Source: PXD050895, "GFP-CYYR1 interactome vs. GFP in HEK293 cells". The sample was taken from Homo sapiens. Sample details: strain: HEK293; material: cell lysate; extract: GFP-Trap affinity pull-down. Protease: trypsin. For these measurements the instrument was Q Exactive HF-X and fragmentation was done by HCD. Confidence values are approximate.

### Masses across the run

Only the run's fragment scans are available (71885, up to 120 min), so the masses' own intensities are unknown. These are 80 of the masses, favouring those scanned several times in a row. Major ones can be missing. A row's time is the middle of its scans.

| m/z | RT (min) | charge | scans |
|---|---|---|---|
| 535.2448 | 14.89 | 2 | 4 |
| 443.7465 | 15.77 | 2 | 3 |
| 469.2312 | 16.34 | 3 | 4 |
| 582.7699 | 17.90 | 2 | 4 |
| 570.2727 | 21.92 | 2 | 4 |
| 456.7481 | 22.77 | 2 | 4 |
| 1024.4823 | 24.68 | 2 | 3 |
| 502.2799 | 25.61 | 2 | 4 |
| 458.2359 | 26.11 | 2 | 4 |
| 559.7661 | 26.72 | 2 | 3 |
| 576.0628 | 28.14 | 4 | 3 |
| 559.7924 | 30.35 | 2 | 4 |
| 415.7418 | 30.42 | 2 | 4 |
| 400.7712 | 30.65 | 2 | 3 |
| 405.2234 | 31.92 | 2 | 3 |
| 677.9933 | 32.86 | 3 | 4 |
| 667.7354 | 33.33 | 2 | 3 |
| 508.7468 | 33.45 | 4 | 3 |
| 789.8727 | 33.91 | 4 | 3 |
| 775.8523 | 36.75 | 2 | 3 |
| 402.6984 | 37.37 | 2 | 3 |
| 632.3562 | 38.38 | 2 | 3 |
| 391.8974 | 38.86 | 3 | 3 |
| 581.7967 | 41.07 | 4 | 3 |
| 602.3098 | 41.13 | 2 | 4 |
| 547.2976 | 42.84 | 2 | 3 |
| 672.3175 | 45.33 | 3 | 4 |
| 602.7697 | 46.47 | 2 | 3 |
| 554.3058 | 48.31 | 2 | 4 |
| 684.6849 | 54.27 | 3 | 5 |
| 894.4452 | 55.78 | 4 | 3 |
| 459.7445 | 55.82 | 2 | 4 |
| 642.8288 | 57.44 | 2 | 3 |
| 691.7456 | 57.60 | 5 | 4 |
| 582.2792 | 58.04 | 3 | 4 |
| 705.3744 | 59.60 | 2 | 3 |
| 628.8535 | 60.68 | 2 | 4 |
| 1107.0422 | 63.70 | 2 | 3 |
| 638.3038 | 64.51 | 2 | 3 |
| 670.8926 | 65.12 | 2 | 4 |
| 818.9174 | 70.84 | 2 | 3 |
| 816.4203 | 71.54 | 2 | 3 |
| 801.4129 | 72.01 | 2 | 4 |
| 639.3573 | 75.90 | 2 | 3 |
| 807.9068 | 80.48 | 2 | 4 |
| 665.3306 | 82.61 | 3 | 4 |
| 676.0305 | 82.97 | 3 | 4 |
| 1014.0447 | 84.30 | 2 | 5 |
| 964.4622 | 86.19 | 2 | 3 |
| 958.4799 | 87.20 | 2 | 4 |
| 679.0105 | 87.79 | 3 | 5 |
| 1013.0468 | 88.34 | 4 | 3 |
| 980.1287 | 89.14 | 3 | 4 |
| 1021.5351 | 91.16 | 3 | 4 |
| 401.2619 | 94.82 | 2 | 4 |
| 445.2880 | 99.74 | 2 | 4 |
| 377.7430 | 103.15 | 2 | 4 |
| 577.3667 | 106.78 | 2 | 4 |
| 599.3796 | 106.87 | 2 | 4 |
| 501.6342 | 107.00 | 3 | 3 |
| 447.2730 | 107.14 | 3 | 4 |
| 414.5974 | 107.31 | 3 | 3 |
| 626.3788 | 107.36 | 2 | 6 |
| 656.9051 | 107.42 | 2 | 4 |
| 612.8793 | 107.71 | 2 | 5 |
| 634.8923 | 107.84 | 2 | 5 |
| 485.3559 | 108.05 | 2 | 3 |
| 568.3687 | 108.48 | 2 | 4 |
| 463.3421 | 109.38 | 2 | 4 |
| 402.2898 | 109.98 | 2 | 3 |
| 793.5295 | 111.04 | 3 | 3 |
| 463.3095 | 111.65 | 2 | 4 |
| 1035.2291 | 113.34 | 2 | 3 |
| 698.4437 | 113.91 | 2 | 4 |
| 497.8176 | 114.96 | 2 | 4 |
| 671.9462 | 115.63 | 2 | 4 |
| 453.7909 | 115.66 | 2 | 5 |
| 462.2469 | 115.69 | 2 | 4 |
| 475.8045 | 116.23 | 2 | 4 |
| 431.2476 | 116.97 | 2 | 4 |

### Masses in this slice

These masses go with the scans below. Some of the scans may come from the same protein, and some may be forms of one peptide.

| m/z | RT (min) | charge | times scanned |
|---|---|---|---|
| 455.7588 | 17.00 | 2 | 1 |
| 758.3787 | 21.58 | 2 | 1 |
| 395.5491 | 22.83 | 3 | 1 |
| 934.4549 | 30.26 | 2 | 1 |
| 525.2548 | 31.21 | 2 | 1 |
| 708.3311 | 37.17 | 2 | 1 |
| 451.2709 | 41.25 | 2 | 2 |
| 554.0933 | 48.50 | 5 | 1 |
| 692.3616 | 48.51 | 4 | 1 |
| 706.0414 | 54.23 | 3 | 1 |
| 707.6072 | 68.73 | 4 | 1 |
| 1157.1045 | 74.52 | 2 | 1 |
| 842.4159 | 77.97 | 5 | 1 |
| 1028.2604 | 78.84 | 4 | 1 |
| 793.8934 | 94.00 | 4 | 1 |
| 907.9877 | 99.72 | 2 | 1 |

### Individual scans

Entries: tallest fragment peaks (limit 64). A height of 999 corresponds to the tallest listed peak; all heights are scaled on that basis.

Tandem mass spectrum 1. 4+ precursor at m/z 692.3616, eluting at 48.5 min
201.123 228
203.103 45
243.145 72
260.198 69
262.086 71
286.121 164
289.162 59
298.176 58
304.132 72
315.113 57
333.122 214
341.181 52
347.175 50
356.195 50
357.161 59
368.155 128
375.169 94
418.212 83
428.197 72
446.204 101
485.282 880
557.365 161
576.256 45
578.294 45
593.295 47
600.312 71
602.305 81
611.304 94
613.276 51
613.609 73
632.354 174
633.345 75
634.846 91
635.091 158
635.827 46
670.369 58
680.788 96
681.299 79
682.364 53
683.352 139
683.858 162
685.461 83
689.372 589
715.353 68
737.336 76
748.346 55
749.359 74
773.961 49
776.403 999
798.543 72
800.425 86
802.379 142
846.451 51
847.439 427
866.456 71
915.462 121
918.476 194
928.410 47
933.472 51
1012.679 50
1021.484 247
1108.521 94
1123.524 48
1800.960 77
Suggested sequence: TEHASGIGDHSQHGPGWTLLKPSLIK
ID confidence: very likely
Next best: none
Protein: Rap guanine nucleotide exchange factor 6 (RAPGEF6, Q8TEU7)
Identified fragments:
| m/z | ion |
|---|---|
| 260.198 | y2+ |
| 557.365 | y5+ |
| 685.461 | y6+ |
| 798.543 | y7+ |
| 1012.679 | y9+ |
| 773.961 | y14++ |
| 800.425 | y23+++ |
| 634.846 | y24++++ |
| 368.155 | b3+ |
| 928.410 | b18++ |
| 203.103 | a2+ |

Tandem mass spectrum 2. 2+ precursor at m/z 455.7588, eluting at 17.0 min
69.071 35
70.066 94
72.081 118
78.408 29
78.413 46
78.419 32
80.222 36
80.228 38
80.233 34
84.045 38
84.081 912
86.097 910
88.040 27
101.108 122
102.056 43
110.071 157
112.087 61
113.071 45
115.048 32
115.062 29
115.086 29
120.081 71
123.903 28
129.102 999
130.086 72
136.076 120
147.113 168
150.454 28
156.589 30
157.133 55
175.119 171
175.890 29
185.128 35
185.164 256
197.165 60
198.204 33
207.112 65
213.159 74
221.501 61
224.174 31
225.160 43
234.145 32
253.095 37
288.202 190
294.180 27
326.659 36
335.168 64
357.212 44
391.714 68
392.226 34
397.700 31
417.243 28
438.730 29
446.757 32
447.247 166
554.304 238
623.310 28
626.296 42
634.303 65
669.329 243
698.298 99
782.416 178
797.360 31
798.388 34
Suggested sequence: KLDHEIR
ID confidence: near certain
Next best: none
Protein: Rhotekin (RTKN, Q9BST9)
Identified fragments:
| m/z | ion |
|---|---|
| 175.119 | y1+ |
| 288.202 | y2+ |
| 417.243 | y3+ |
| 554.304 | y4+ |
| 669.329 | y5+ |
| 335.168 | y5++ |
| 782.416 | y6+ |
| 391.714 | y6++ |
| 357.212 | b3+ |
| 623.310 | b5+ |
| 326.659 | y5-NH3++ |
| 224.174 | b2-H2O+ |
| 225.160 | b2-NH3+ |
| 101.108 | a1+ |
| 446.757 | precursor-H2O++ |
| 447.247 | precursor-NH3++ |
| 84.045 | immonium E-H2O |
| 84.081 | immonium K-NH3 |
| 86.097 | immonium L/I |
| 88.040 | immonium D |
| 102.056 | immonium E |
| 110.071 | immonium H |
| 112.087 | immonium R-NH3 |

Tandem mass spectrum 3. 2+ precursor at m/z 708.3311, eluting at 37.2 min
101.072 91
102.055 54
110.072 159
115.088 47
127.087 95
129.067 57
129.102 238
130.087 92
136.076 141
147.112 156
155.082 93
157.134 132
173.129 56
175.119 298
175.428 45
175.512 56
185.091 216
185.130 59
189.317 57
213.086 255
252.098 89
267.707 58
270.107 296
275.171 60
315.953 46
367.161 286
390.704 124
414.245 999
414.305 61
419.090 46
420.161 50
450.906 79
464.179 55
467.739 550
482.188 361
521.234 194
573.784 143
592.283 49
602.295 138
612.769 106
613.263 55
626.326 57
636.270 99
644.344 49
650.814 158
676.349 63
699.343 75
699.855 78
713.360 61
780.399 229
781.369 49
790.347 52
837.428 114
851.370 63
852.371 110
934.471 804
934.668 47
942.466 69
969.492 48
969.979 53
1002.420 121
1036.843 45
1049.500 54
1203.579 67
Suggested sequence: DPGPDPGPGPDPAAR
ID confidence: near certain
Next best: none
Protein: E3 ubiquitin-protein ligase TRIM65 (TRIM65, Q6PJ69)
Identified fragments:
| m/z | ion |
|---|---|
| 175.119 | y1+ |
| 414.245 | y4+ |
| 626.326 | y6+ |
| 780.399 | y8+ |
| 390.704 | y8++ |
| 837.428 | y9+ |
| 934.471 | y10+ |
| 467.739 | y10++ |
| 1049.500 | y11+ |
| 573.784 | y12++ |
| 1203.579 | y13+ |
| 602.295 | y13++ |
| 650.814 | y14++ |
| 213.086 | b2+ |
| 270.107 | b3+ |
| 367.161 | b4+ |
| 482.188 | b5+ |
| 636.270 | b7+ |
| 790.347 | b9+ |
| 1002.420 | b11+ |
| 252.098 | b3-H2O+ |
| 464.179 | b5-H2O+ |
| 185.091 | a2+ |
| 127.087 | int. PG-CO |
| 155.082 | int. PG |
| 521.234 | int. PGPDPG |

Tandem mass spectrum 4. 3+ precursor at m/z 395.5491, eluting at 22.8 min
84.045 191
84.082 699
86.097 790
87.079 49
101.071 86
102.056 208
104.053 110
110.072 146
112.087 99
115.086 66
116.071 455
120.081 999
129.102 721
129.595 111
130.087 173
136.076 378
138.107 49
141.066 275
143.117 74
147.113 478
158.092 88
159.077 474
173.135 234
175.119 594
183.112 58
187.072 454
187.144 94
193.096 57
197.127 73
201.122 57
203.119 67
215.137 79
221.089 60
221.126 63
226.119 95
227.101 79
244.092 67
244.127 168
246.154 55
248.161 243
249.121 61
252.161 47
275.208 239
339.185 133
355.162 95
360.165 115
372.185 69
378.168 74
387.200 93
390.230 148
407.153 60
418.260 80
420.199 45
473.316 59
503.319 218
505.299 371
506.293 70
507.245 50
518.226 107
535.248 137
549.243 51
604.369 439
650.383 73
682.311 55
Suggested sequence: KDQYFLDKK
ID confidence: near certain
Next best: none
Protein: Structural maintenance of chromosomes protein 3 (SMC3, Q9UQE7)
Identified fragments:
| m/z | ion |
|---|---|
| 147.113 | y1+ |
| 275.208 | y2+ |
| 138.107 | y2++ |
| 390.230 | y3+ |
| 503.319 | y4+ |
| 252.161 | y4++ |
| 650.383 | y5+ |
| 244.127 | b2+ |
| 372.185 | b3+ |
| 535.248 | b4+ |
| 682.311 | b5+ |
| 129.102 | y1-H2O+ |
| 130.087 | y1-NH3+ |
| 129.595 | y2-NH3++ |
| 226.119 | b2-H2O+ |
| 227.101 | b2-NH3+ |
| 355.162 | b3-NH3+ |
| 518.226 | b4-NH3+ |
| 407.153 | int. DQY |
| 84.045 | immonium Q-NH3 |
| 84.082 | immonium K-NH3 |
| 86.097 | immonium L/I |
| 101.071 | immonium Q |
| 120.081 | immonium F |
| 136.076 | immonium Y |

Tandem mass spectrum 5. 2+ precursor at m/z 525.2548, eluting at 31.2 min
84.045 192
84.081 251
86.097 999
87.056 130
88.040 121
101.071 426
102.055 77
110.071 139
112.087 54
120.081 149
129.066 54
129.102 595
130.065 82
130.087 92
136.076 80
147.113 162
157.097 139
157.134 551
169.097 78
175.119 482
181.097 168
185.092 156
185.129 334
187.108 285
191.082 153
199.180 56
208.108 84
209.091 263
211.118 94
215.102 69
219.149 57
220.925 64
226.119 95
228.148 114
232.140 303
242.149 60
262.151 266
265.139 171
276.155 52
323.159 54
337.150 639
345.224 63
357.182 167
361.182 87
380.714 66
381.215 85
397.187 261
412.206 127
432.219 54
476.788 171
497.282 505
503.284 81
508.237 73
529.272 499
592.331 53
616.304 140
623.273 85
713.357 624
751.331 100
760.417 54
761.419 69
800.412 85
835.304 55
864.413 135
Suggested sequence: [-17.0265]-QPQPSPAEGR
ID confidence: near certain
Next best: none
Protein: Methionine--tRNA ligase, cytoplasmic (MARS1, P56192)
Identified fragments:
| m/z | ion |
|---|---|
| 175.119 | y1+ |
| 232.140 | y2+ |
| 361.182 | y3+ |
| 432.219 | y4+ |
| 529.272 | y5+ |
| 265.139 | y5++ |
| 616.304 | y6+ |
| 713.357 | y7+ |
| 357.182 | y7++ |
| 209.091 | b2+ |
| 337.150 | b3+ |
| 412.206 | y8-H2O++ |
| 191.082 | b2-H2O+ |
| 84.045 | a1+ |
| 181.097 | a2+ |
| 101.071 | immonium Q |
| 102.055 | immonium E |
| 112.087 | immonium R-NH3 |

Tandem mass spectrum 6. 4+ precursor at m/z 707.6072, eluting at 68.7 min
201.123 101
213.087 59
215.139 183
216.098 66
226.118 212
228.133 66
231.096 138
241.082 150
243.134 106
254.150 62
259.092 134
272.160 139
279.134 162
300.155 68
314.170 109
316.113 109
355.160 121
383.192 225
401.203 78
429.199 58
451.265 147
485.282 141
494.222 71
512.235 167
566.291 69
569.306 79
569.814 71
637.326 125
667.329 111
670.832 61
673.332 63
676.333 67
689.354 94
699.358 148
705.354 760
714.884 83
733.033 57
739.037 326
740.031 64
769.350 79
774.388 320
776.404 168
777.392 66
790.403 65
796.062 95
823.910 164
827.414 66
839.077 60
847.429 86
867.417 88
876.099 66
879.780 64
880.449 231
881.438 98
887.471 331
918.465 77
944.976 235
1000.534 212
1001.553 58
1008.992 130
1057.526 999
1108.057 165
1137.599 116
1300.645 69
Suggested sequence: ALEEGLTPQEICDKYHIIHADIYR
ID confidence: near certain
Next best: none
Protein: Methionine--tRNA ligase, cytoplasmic (MARS1, P56192)
Identified fragments:
| m/z | ion |
|---|---|
| 451.265 | y3+ |
| 566.291 | y4+ |
| 637.326 | y5+ |
| 774.388 | y6+ |
| 887.471 | y7+ |
| 1137.599 | y9+ |
| 569.306 | y9++ |
| 714.884 | y11++ |
| 823.910 | y13++ |
| 880.449 | y14++ |
| 944.976 | y15++ |
| 1008.992 | y16++ |
| 1057.526 | y17++ |
| 705.354 | y17+++ |
| 1108.057 | y18++ |
| 739.037 | y18+++ |
| 314.170 | b3+ |
| 215.139 | int. LT |
| 226.118 | int. PQ |
| 231.096 | int. EE-CO |
| 241.082 | int. EE-H2O |
| 243.134 | int. LE |
| 254.150 | int. GLT-H2O |
| 259.092 | int. EE |
| 272.160 | int. GLT |
| 300.155 | int. EGL |
| 316.113 | int. EEG |
| 355.160 | int. PQE |
| 401.203 | int. EGLT |
| 429.199 | int. LEEG |

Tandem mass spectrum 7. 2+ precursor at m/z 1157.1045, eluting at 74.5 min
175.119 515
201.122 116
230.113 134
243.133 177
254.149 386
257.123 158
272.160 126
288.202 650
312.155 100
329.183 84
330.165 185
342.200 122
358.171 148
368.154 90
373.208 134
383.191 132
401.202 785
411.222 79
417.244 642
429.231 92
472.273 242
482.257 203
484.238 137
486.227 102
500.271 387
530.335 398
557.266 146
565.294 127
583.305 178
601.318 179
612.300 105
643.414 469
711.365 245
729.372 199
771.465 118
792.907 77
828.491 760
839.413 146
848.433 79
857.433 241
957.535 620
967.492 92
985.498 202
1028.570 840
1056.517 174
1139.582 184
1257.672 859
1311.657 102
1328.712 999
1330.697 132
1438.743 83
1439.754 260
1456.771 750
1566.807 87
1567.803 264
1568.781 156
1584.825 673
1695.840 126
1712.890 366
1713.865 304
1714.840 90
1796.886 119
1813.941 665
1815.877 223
Suggested sequence: ASLEVTQQQATQAEGQLLELR
ID confidence: near certain
Next best: none
Protein: E3 ubiquitin-protein ligase TRIM65 (TRIM65, Q6PJ69)
Identified fragments:
| m/z | ion |
|---|---|
| 175.119 | y1+ |
| 288.202 | y2+ |
| 417.244 | y3+ |
| 530.335 | y4+ |
| 643.414 | y5+ |
| 771.465 | y6+ |
| 828.491 | y7+ |
| 957.535 | y8+ |
| 1028.570 | y9+ |
| 1257.672 | y11+ |
| 1328.712 | y12+ |
| 1456.771 | y13+ |
| 1584.825 | y14+ |
| 1712.890 | y15+ |
| 1813.941 | y16+ |
| 272.160 | b3+ |
| 401.202 | b4+ |
| 500.271 | b5+ |
| 601.318 | b6+ |
| 729.372 | b7+ |
| 857.433 | b8+ |
| 985.498 | b9+ |
| 1056.517 | b10+ |
| 1438.743 | y13-H2O+ |
| 1439.754 | y13-NH3+ |
| 1566.807 | y14-H2O+ |
| 1567.803 | y14-NH3+ |
| 1695.840 | y15-NH3+ |
| 848.433 | y15-NH3++ |
| 1796.886 | y16-NH3+ |
| 254.149 | b3-H2O+ |
| 383.191 | b4-H2O+ |
| 482.257 | b5-H2O+ |
| 583.305 | b6-H2O+ |
| 711.365 | b7-H2O+ |
| 839.413 | b8-H2O+ |
| 967.492 | b9-H2O+ |
| 373.208 | a4+ |
| 472.273 | a5+ |
| 201.122 | int. SL |
| 230.113 | int. TQ |
| 243.133 | int. LE |
| 257.123 | int. QQ |
| 312.155 | int. SLE-H2O |
| 329.183 | int. VTQ |
| 330.165 | int. SLE |
| 342.200 | int. LEV |
| 358.171 | int. TQQ |
| 429.231 | int. SLEV |
| 486.227 | int. TQQQ |

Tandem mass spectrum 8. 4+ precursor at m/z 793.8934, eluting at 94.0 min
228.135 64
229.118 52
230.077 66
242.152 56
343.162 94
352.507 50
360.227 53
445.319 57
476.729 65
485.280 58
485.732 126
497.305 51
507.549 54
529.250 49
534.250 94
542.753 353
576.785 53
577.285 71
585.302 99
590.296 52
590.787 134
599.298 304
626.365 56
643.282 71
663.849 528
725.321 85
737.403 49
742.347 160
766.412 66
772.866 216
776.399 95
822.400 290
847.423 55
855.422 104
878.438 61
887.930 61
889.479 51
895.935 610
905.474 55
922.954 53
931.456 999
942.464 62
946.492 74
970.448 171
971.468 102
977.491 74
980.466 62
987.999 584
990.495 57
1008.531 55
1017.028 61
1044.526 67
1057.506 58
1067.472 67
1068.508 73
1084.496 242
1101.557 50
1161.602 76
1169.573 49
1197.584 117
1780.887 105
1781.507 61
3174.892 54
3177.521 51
Suggested sequence: QNRDEVLDNLLAFVCDIRPEIHENYR isolated at M+1
ID confidence: very likely
Next best: none
Protein: V-type proton ATPase subunit G 1 (ATP6V1G1, O75348)
Identified fragments:
| m/z | ion |
|---|---|
| 1057.506 | y8+ |
| 529.250 | y8++ |
| 663.849 | y10++ |
| 772.866 | y12++ |
| 822.400 | y13++ |
| 895.935 | y14++ |
| 931.456 | y15++ |
| 987.999 | y16++ |
| 1044.526 | y17++ |
| 1101.557 | y18++ |
| 643.282 | b5+ |
| 742.347 | b6+ |
| 855.422 | b7+ |
| 970.448 | b8+ |
| 485.732 | b8++ |
| 1084.496 | b9+ |
| 542.753 | b9++ |
| 1197.584 | b10+ |
| 599.298 | b10++ |
| 725.321 | b6-NH3+ |
| 476.729 | b8-H2O++ |
| 1067.472 | b9-NH3+ |
| 590.296 | b10-H2O++ |
| 590.787 | b10-NH3++ |
| 971.468 | b17-NH3++ |
| 942.464 | a8+ |
| 228.135 | int. NL |
| 229.118 | int. EV |
| 230.077 | int. DN |
| 343.162 | int. LDN |

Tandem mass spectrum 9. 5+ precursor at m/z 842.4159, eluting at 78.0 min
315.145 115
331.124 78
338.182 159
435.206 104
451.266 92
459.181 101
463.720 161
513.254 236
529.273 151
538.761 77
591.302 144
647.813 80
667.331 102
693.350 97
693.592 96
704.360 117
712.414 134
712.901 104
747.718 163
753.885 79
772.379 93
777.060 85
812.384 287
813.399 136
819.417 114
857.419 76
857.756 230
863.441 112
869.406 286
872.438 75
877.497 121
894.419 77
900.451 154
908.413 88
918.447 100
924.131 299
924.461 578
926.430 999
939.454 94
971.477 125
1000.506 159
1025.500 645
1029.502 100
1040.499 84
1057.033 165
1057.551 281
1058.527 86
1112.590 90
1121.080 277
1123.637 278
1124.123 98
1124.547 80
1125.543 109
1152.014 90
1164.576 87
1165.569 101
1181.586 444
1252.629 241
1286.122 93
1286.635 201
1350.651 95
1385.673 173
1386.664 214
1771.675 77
Suggested sequence: LSHILEMDHFALVVHEQIQSQDQAWAGVVGGPADHSTGK
ID confidence: near certain
Next best: none
Protein: Isoform 2 of Cystathionine beta-synthase (CBS, P35520-2)
Identified fragments:
| m/z | ion |
|---|---|
| 529.273 | y5+ |
| 812.384 | y8+ |
| 869.406 | y9+ |
| 435.206 | y9++ |
| 926.430 | y10+ |
| 463.720 | y10++ |
| 1025.500 | y11+ |
| 513.254 | y11++ |
| 1181.586 | y13+ |
| 591.302 | y13++ |
| 1252.629 | y14+ |
| 819.417 | y17++ |
| 338.182 | b3+ |
| 451.266 | b4+ |
| 939.454 | b8+ |
| 538.761 | b9++ |
| 647.813 | b11++ |
| 704.360 | b12++ |
| 753.885 | b13++ |
| 1000.506 | b17++ |
| 667.331 | b17+++ |
| 1057.033 | b18++ |
| 1121.080 | b19++ |
| 747.718 | b19+++ |
| 1164.576 | b20++ |
| 1286.122 | b22++ |
| 857.756 | b22+++ |
| 900.451 | b23+++ |
| 1385.673 | b24++ |
| 924.131 | b24+++ |
| 908.413 | y10-H2O+ |
| 1058.527 | b9-H2O+ |
| 315.145 | int. WAG |
| 331.124 | int. SQD |
| 459.181 | int. QSQD |
| 924.461 | b24+++ isotope |
| 1286.635 | b22++ isotope |

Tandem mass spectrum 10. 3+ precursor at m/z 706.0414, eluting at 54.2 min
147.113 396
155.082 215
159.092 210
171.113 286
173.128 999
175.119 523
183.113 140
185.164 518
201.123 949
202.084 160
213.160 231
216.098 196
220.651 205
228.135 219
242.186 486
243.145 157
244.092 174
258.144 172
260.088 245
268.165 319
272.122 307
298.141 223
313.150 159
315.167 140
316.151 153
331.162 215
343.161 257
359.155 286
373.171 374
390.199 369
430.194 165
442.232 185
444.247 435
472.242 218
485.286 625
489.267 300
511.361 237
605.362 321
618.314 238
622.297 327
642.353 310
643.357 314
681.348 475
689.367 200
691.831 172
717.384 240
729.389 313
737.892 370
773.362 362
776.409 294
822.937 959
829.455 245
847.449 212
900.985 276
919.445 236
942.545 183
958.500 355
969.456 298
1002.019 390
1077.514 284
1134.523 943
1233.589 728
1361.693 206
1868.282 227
Suggested sequence: LSDGVAVLKVGGTSDVEVNEK
ID confidence: near certain
Next best: none
Protein: 60 kDa heat shock protein, mitochondrial (HSPD1, P10809)
Identified fragments:
| m/z | ion |
|---|---|
| 147.113 | y1+ |
| 390.199 | y3+ |
| 489.267 | y4+ |
| 618.314 | y5+ |
| 717.384 | y6+ |
| 919.445 | y8+ |
| 1077.514 | y10+ |
| 1134.523 | y11+ |
| 1233.589 | y12+ |
| 1361.693 | y13+ |
| 681.348 | y13++ |
| 737.892 | y14++ |
| 822.937 | y16++ |
| 900.985 | y18++ |
| 958.500 | y19++ |
| 1002.019 | y20++ |
| 201.123 | b2+ |
| 316.151 | b3+ |
| 373.171 | b4+ |
| 472.242 | b5+ |
| 642.353 | b7+ |
| 258.144 | y2-H2O+ |
| 729.389 | y14-NH3++ |
| 183.113 | b2-H2O+ |
| 298.141 | b3-H2O+ |
| 173.128 | a2+ |
| 444.247 | a5+ |
| 171.113 | int. VA |
| 185.164 | int. VL-CO |
| 213.160 | int. VL |
| 216.098 | int. GGT |
| 228.135 | int. GVA |
| 242.186 | int. LK |
| 244.092 | int. NE |
| 260.088 | int. SDG |
| 272.122 | int. DGV |
| 315.167 | int. VGGT |
| 343.161 | int. EVN |
| 359.155 | int. SDGV |
| 442.232 | int. VEVN |

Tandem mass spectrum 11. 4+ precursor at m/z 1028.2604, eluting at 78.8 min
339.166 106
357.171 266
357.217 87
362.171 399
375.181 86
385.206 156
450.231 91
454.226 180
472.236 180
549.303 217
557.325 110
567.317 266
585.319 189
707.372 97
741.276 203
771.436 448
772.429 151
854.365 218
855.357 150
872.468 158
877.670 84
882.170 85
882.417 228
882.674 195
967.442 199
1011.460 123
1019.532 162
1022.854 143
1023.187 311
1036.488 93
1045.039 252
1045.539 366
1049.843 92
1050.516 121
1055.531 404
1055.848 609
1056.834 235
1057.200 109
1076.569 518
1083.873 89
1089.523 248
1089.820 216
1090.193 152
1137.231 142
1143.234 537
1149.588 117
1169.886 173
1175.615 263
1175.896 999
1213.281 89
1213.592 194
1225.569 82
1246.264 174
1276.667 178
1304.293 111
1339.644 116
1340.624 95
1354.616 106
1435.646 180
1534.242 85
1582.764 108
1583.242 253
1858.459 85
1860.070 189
Suggested sequence: TVSSPIPYTPS[+79.9663]PSSSRPISPGLSYASHTVGFTPPTSLTR
ID confidence: long shot
Next best: TVSSPIPYTPSPSSSRPIS[+79.9663]PGLSYASHTVGFTPPTSLTR [long shot]; TVSSPIPYTPSPS[+79.9663]SSRPISPGLSYASHTVGFTPPTSLTR [long shot]; TVSSPIPYTPSPSSS[+79.9663]RPISPGLSYASHTVGFTPPTSLTR [long shot]
The site of the modification is ambiguous.
Protein: Coiled-coil domain-containing protein 6 (CCDC6, Q16204), if the peptide is right
Identified fragments (top candidate):
| m/z | ion |
|---|---|
| 771.436 | y7+ |
| 872.468 | y8+ |
| 1019.532 | y9+ |
| 1076.569 | y10+ |
| 1175.615 | y11+ |
| 1276.667 | y12+ |
| 707.372 | y13++ |
| 1045.039 | y20++ |
| 1534.242 | y29++ |
| 1023.187 | y29+++ |
| 1582.764 | y30++ |
| 1055.531 | y30+++ |
| 1175.896 | y33+++ |
| 1213.592 | y34+++ |
| 375.181 | b4+ |
| 472.236 | b5+ |
| 585.319 | b6+ |
| 1011.460 | b19++ |
| 357.171 | b4-H2O+ |
| 454.226 | b5-H2O+ |
| 567.317 | b6-H2O+ |
| 854.365 | b16-NH3++ |
| 1340.624 | b26-NH3++ |
| 557.325 | a6+ |
| 362.171 | int. PYT |
| 385.206 | int. SSPI |
| 1045.539 | y20++ isotope |

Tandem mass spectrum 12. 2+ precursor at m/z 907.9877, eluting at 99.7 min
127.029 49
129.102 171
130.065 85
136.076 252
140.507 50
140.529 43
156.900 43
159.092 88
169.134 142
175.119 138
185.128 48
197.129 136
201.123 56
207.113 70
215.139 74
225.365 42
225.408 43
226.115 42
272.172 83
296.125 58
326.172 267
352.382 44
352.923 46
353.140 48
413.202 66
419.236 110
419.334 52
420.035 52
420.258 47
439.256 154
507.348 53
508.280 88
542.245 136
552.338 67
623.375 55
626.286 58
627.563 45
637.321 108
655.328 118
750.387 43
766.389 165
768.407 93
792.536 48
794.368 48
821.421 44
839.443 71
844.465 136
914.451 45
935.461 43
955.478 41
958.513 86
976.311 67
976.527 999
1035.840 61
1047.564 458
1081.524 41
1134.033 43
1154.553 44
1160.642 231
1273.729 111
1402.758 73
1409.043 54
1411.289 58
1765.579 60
Suggested sequence: DTPVELLAPLPPYFSR
ID confidence: very likely
Next best: none
Protein: Mitochondrial mRNA pseudouridine synthase RPUSD3 (RPUSD3, Q6P087)
Identified fragments:
| m/z | ion |
|---|---|
| 175.119 | y1+ |
| 766.389 | y6+ |
| 976.527 | y8+ |
| 1047.564 | y9+ |
| 1160.642 | y10+ |
| 1273.729 | y11+ |
| 1402.758 | y12+ |
| 413.202 | b4+ |
| 542.245 | b5+ |
| 655.328 | b6+ |
| 768.407 | b7+ |
| 839.443 | b8+ |
| 958.513 | y8-H2O+ |
| 296.125 | b3-H2O+ |
| 637.321 | b6-H2O+ |
| 169.134 | int. PV-CO |
| 185.128 | int. LA |
| 197.129 | int. PV |
| 326.172 | int. PVE |
| 439.256 | int. PVEL |
| 552.338 | int. PVELL |
| 623.375 | int. PVELLA |
| 136.076 | immonium Y |

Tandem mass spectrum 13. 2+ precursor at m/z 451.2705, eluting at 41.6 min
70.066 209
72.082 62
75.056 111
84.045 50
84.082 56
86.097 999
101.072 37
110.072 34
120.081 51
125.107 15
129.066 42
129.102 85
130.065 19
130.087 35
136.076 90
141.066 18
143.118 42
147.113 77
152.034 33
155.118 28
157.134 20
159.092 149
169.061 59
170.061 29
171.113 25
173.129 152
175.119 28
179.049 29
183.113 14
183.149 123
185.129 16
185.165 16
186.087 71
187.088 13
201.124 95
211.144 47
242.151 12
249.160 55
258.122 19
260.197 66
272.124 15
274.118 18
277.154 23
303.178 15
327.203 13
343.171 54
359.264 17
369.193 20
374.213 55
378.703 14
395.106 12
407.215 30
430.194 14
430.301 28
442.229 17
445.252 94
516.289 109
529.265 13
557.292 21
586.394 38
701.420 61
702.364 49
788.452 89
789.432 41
Suggested sequence: LSDGVAVLK
ID confidence: near certain
Next best: none
Protein: 60 kDa heat shock protein, mitochondrial (HSPD1, P10809)
Identified fragments:
| m/z | ion |
|---|---|
| 147.113 | y1+ |
| 260.197 | y2+ |
| 359.264 | y3+ |
| 430.301 | y4+ |
| 586.394 | y6+ |
| 701.420 | y7+ |
| 788.452 | y8+ |
| 201.124 | b2+ |
| 129.102 | y1-H2O+ |
| 130.087 | y1-NH3+ |
| 183.113 | b2-H2O+ |
| 173.129 | a2+ |
| 143.118 | int. VA-CO |
| 171.113 | int. VA |
| 272.124 | int. DGV |
| 327.203 | int. GVAV |
| 72.082 | immonium V |
| 84.082 | immonium K-NH3 |
| 86.097 | immonium L/I |
Further peaks fit a co-eluting peptide: LSWAAAAGR [z=2] - y1+ 175.119, y3+ 303.178, y4+ 374.213, y5+ 445.252, y6+ 516.289, y7+ 702.364

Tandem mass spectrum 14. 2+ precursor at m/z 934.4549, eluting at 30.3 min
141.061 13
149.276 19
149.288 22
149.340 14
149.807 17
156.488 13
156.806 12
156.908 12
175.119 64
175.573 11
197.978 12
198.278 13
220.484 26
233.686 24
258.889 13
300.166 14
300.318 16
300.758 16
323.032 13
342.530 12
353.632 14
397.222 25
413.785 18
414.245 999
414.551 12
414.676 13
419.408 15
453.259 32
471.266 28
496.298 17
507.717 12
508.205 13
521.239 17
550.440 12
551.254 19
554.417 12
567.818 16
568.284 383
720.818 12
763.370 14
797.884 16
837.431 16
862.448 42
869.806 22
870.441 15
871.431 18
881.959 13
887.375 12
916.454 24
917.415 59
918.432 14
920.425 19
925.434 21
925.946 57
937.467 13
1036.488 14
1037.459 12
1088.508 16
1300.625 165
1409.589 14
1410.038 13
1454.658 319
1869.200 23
Relative to scan 3, the neutral mass is about 452.25 Da heavier. The peaks in common include scan 3's y1+, y4+ and y9+. Shifted by that mass: scan 3's b7+ to 1088.508 (b12+ here), b11+ to 1454.658 (b16+ here).
Suggested sequence: AGPARDPGPDPGPGPDPAAR
ID confidence: very likely
Next best: none
Protein: E3 ubiquitin-protein ligase TRIM65 (TRIM65, Q6PJ69)
Identified fragments:
| m/z | ion |
|---|---|
| 175.119 | y1+ |
| 414.245 | y4+ |
| 837.431 | y9+ |
| 1300.625 | y14+ |
| 870.441 | y18++ |
| 453.259 | b5+ |
| 568.284 | b6+ |
| 1088.508 | b12+ |
| 1454.658 | b16+ |
| 300.166 | y3-NH3+ |
| 397.222 | y4-NH3+ |
| 763.370 | y8-NH3+ |
| 916.454 | y10-H2O+ |
| 551.254 | b6-NH3+ |
| 917.415 | b10-NH3+ |
| 925.434 | precursor-H2O++ |
| 925.946 | precursor-NH3++ |
| 521.239 | int. PGPDPG |

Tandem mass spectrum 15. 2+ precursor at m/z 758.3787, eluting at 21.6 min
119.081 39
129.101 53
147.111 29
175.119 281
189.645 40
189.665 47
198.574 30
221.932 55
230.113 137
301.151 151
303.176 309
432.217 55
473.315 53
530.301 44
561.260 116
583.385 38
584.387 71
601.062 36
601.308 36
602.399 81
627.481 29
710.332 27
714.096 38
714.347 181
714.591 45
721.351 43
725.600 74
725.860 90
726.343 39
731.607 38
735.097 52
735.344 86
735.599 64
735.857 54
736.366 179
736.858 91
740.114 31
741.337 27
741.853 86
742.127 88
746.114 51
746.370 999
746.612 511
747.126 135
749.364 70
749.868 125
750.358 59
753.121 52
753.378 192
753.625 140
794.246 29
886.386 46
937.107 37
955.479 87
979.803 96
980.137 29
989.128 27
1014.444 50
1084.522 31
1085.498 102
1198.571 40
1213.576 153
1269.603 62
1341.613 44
Suggested sequence: TQALAQARDEEQR
ID confidence: near certain
Next best: none
Protein: E3 ubiquitin-protein ligase TRIM65 (TRIM65, Q6PJ69)
Identified fragments:
| m/z | ion |
|---|---|
| 175.119 | y1+ |
| 303.176 | y2+ |
| 432.217 | y3+ |
| 561.260 | y4+ |
| 230.113 | b2+ |
| 301.151 | b3+ |
| 955.479 | b9+ |
| 1084.522 | b10+ |
| 1213.576 | b11+ |
| 1341.613 | b12+ |
| 886.386 | y7-NH3+ |
| 1014.444 | y8-NH3+ |
| 1085.498 | y9-NH3+ |
| 1198.571 | y10-NH3+ |
| 1269.603 | y11-NH3+ |
| 749.364 | precursor-H2O++ |
| 749.868 | precursor-NH3++ |

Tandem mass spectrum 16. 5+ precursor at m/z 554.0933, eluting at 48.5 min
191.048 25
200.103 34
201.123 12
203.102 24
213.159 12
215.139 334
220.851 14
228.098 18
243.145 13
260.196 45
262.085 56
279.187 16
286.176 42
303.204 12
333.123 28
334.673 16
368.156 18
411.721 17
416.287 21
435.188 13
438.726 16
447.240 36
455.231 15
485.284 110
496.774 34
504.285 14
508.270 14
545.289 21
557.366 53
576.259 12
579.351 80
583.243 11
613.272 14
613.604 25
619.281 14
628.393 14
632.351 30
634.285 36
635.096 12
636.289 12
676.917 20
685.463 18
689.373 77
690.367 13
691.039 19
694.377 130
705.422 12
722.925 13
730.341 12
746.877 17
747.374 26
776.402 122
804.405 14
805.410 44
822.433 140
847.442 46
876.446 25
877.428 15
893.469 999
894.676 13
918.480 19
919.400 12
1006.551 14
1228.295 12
The same neutral mass as scan 1, in a different charge state and at about the same time. The peaks in common include that scan's b3+, y2+, y5+ and y6+.
Suggested sequence: TEHASGIGDHSQHGPGWTLLKPSLIK
ID confidence: very likely
Next best: none
Protein: Rap guanine nucleotide exchange factor 6 (RAPGEF6, Q8TEU7)
Identified fragments:
| m/z | ion |
|---|---|
| 260.196 | y2+ |
| 557.366 | y5+ |
| 279.187 | y5++ |
| 685.463 | y6+ |
| 628.393 | y11++ |
| 676.917 | y12++ |
| 705.422 | y13++ |
| 691.039 | y19+++ |
| 368.156 | b3+ |
| 583.243 | b6+ |
| 619.281 | b18+++ |
| 919.400 | b18-H2O++ |
| 203.102 | a2+ |
Further peaks fit a co-eluting peptide: TIAQDYGVLK [z=2] - b2+ 215.139, b3+ 286.176, y4+ 416.287, y5+ 579.351, y6+ 694.377, y7+ 822.433, y8+ 893.469, y9+ 1006.551

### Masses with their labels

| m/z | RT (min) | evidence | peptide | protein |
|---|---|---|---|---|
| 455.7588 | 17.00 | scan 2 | KLDHEIR | RTKN |
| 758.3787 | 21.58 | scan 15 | TQALAQARDEEQR | TRIM65 |
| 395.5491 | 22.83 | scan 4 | KDQYFLDKK | SMC3 |
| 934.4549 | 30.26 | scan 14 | AGPARDPGPDPGPGPDPAAR | TRIM65 |
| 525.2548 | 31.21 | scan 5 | [-17.0265]-QPQPSPAEGR | MARS1 |
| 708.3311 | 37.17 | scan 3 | DPGPDPGPGPDPAAR | TRIM65 |
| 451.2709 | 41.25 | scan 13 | LSDGVAVLK | HSPD1 |
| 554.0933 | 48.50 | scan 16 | TEHASGIGDHSQHGPGWTLLKPSLIK | RAPGEF6 |
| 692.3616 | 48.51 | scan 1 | TEHASGIGDHSQHGPGWTLLKPSLIK | RAPGEF6 |
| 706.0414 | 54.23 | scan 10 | LSDGVAVLKVGGTSDVEVNEK | HSPD1 |
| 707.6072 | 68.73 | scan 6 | ALEEGLTPQEICDKYHIIHADIYR | MARS1 |
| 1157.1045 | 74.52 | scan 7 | ASLEVTQQQATQAEGQLLELR | TRIM65 |
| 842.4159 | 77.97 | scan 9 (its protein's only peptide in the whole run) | LSHILEMDHFALVVHEQIQSQDQAWAGVVGGPADHSTGK | CBS (rests on one peptide) |
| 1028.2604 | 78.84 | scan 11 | TVSSPIPYTPS[+79.9663]PSSSRPISPGLSYASHTVGFTPPTSLTR (only a guess) | CCDC6, if the peptide is right |
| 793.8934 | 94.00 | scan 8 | QNRDEVLDNLLAFVCDIRPEIHENYR isolated at M+1 | ATP6V1G1 |
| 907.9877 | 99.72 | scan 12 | DTPVELLAPLPPYFSR | RPUSD3 |

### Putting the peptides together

- Scans 3, 7, 14 and 15: 4 peptides of E3 ubiquitin-protein ligase TRIM65 (TRIM65, Q6PJ69). These scans cover residues 75-94, 143-163 and 207-219 of its 517 residues.
- Scans 5 and 6: 2 peptides of Methionine--tRNA ligase, cytoplasmic (MARS1, P56192). These scans cover residues 205-214 and 322-345 of its 900 residues.
- Scans 10 and 13: 2 peptides of 60 kDa heat shock protein, mitochondrial (HSPD1, P10809). These scans cover residues 397-417 of its 573 residues.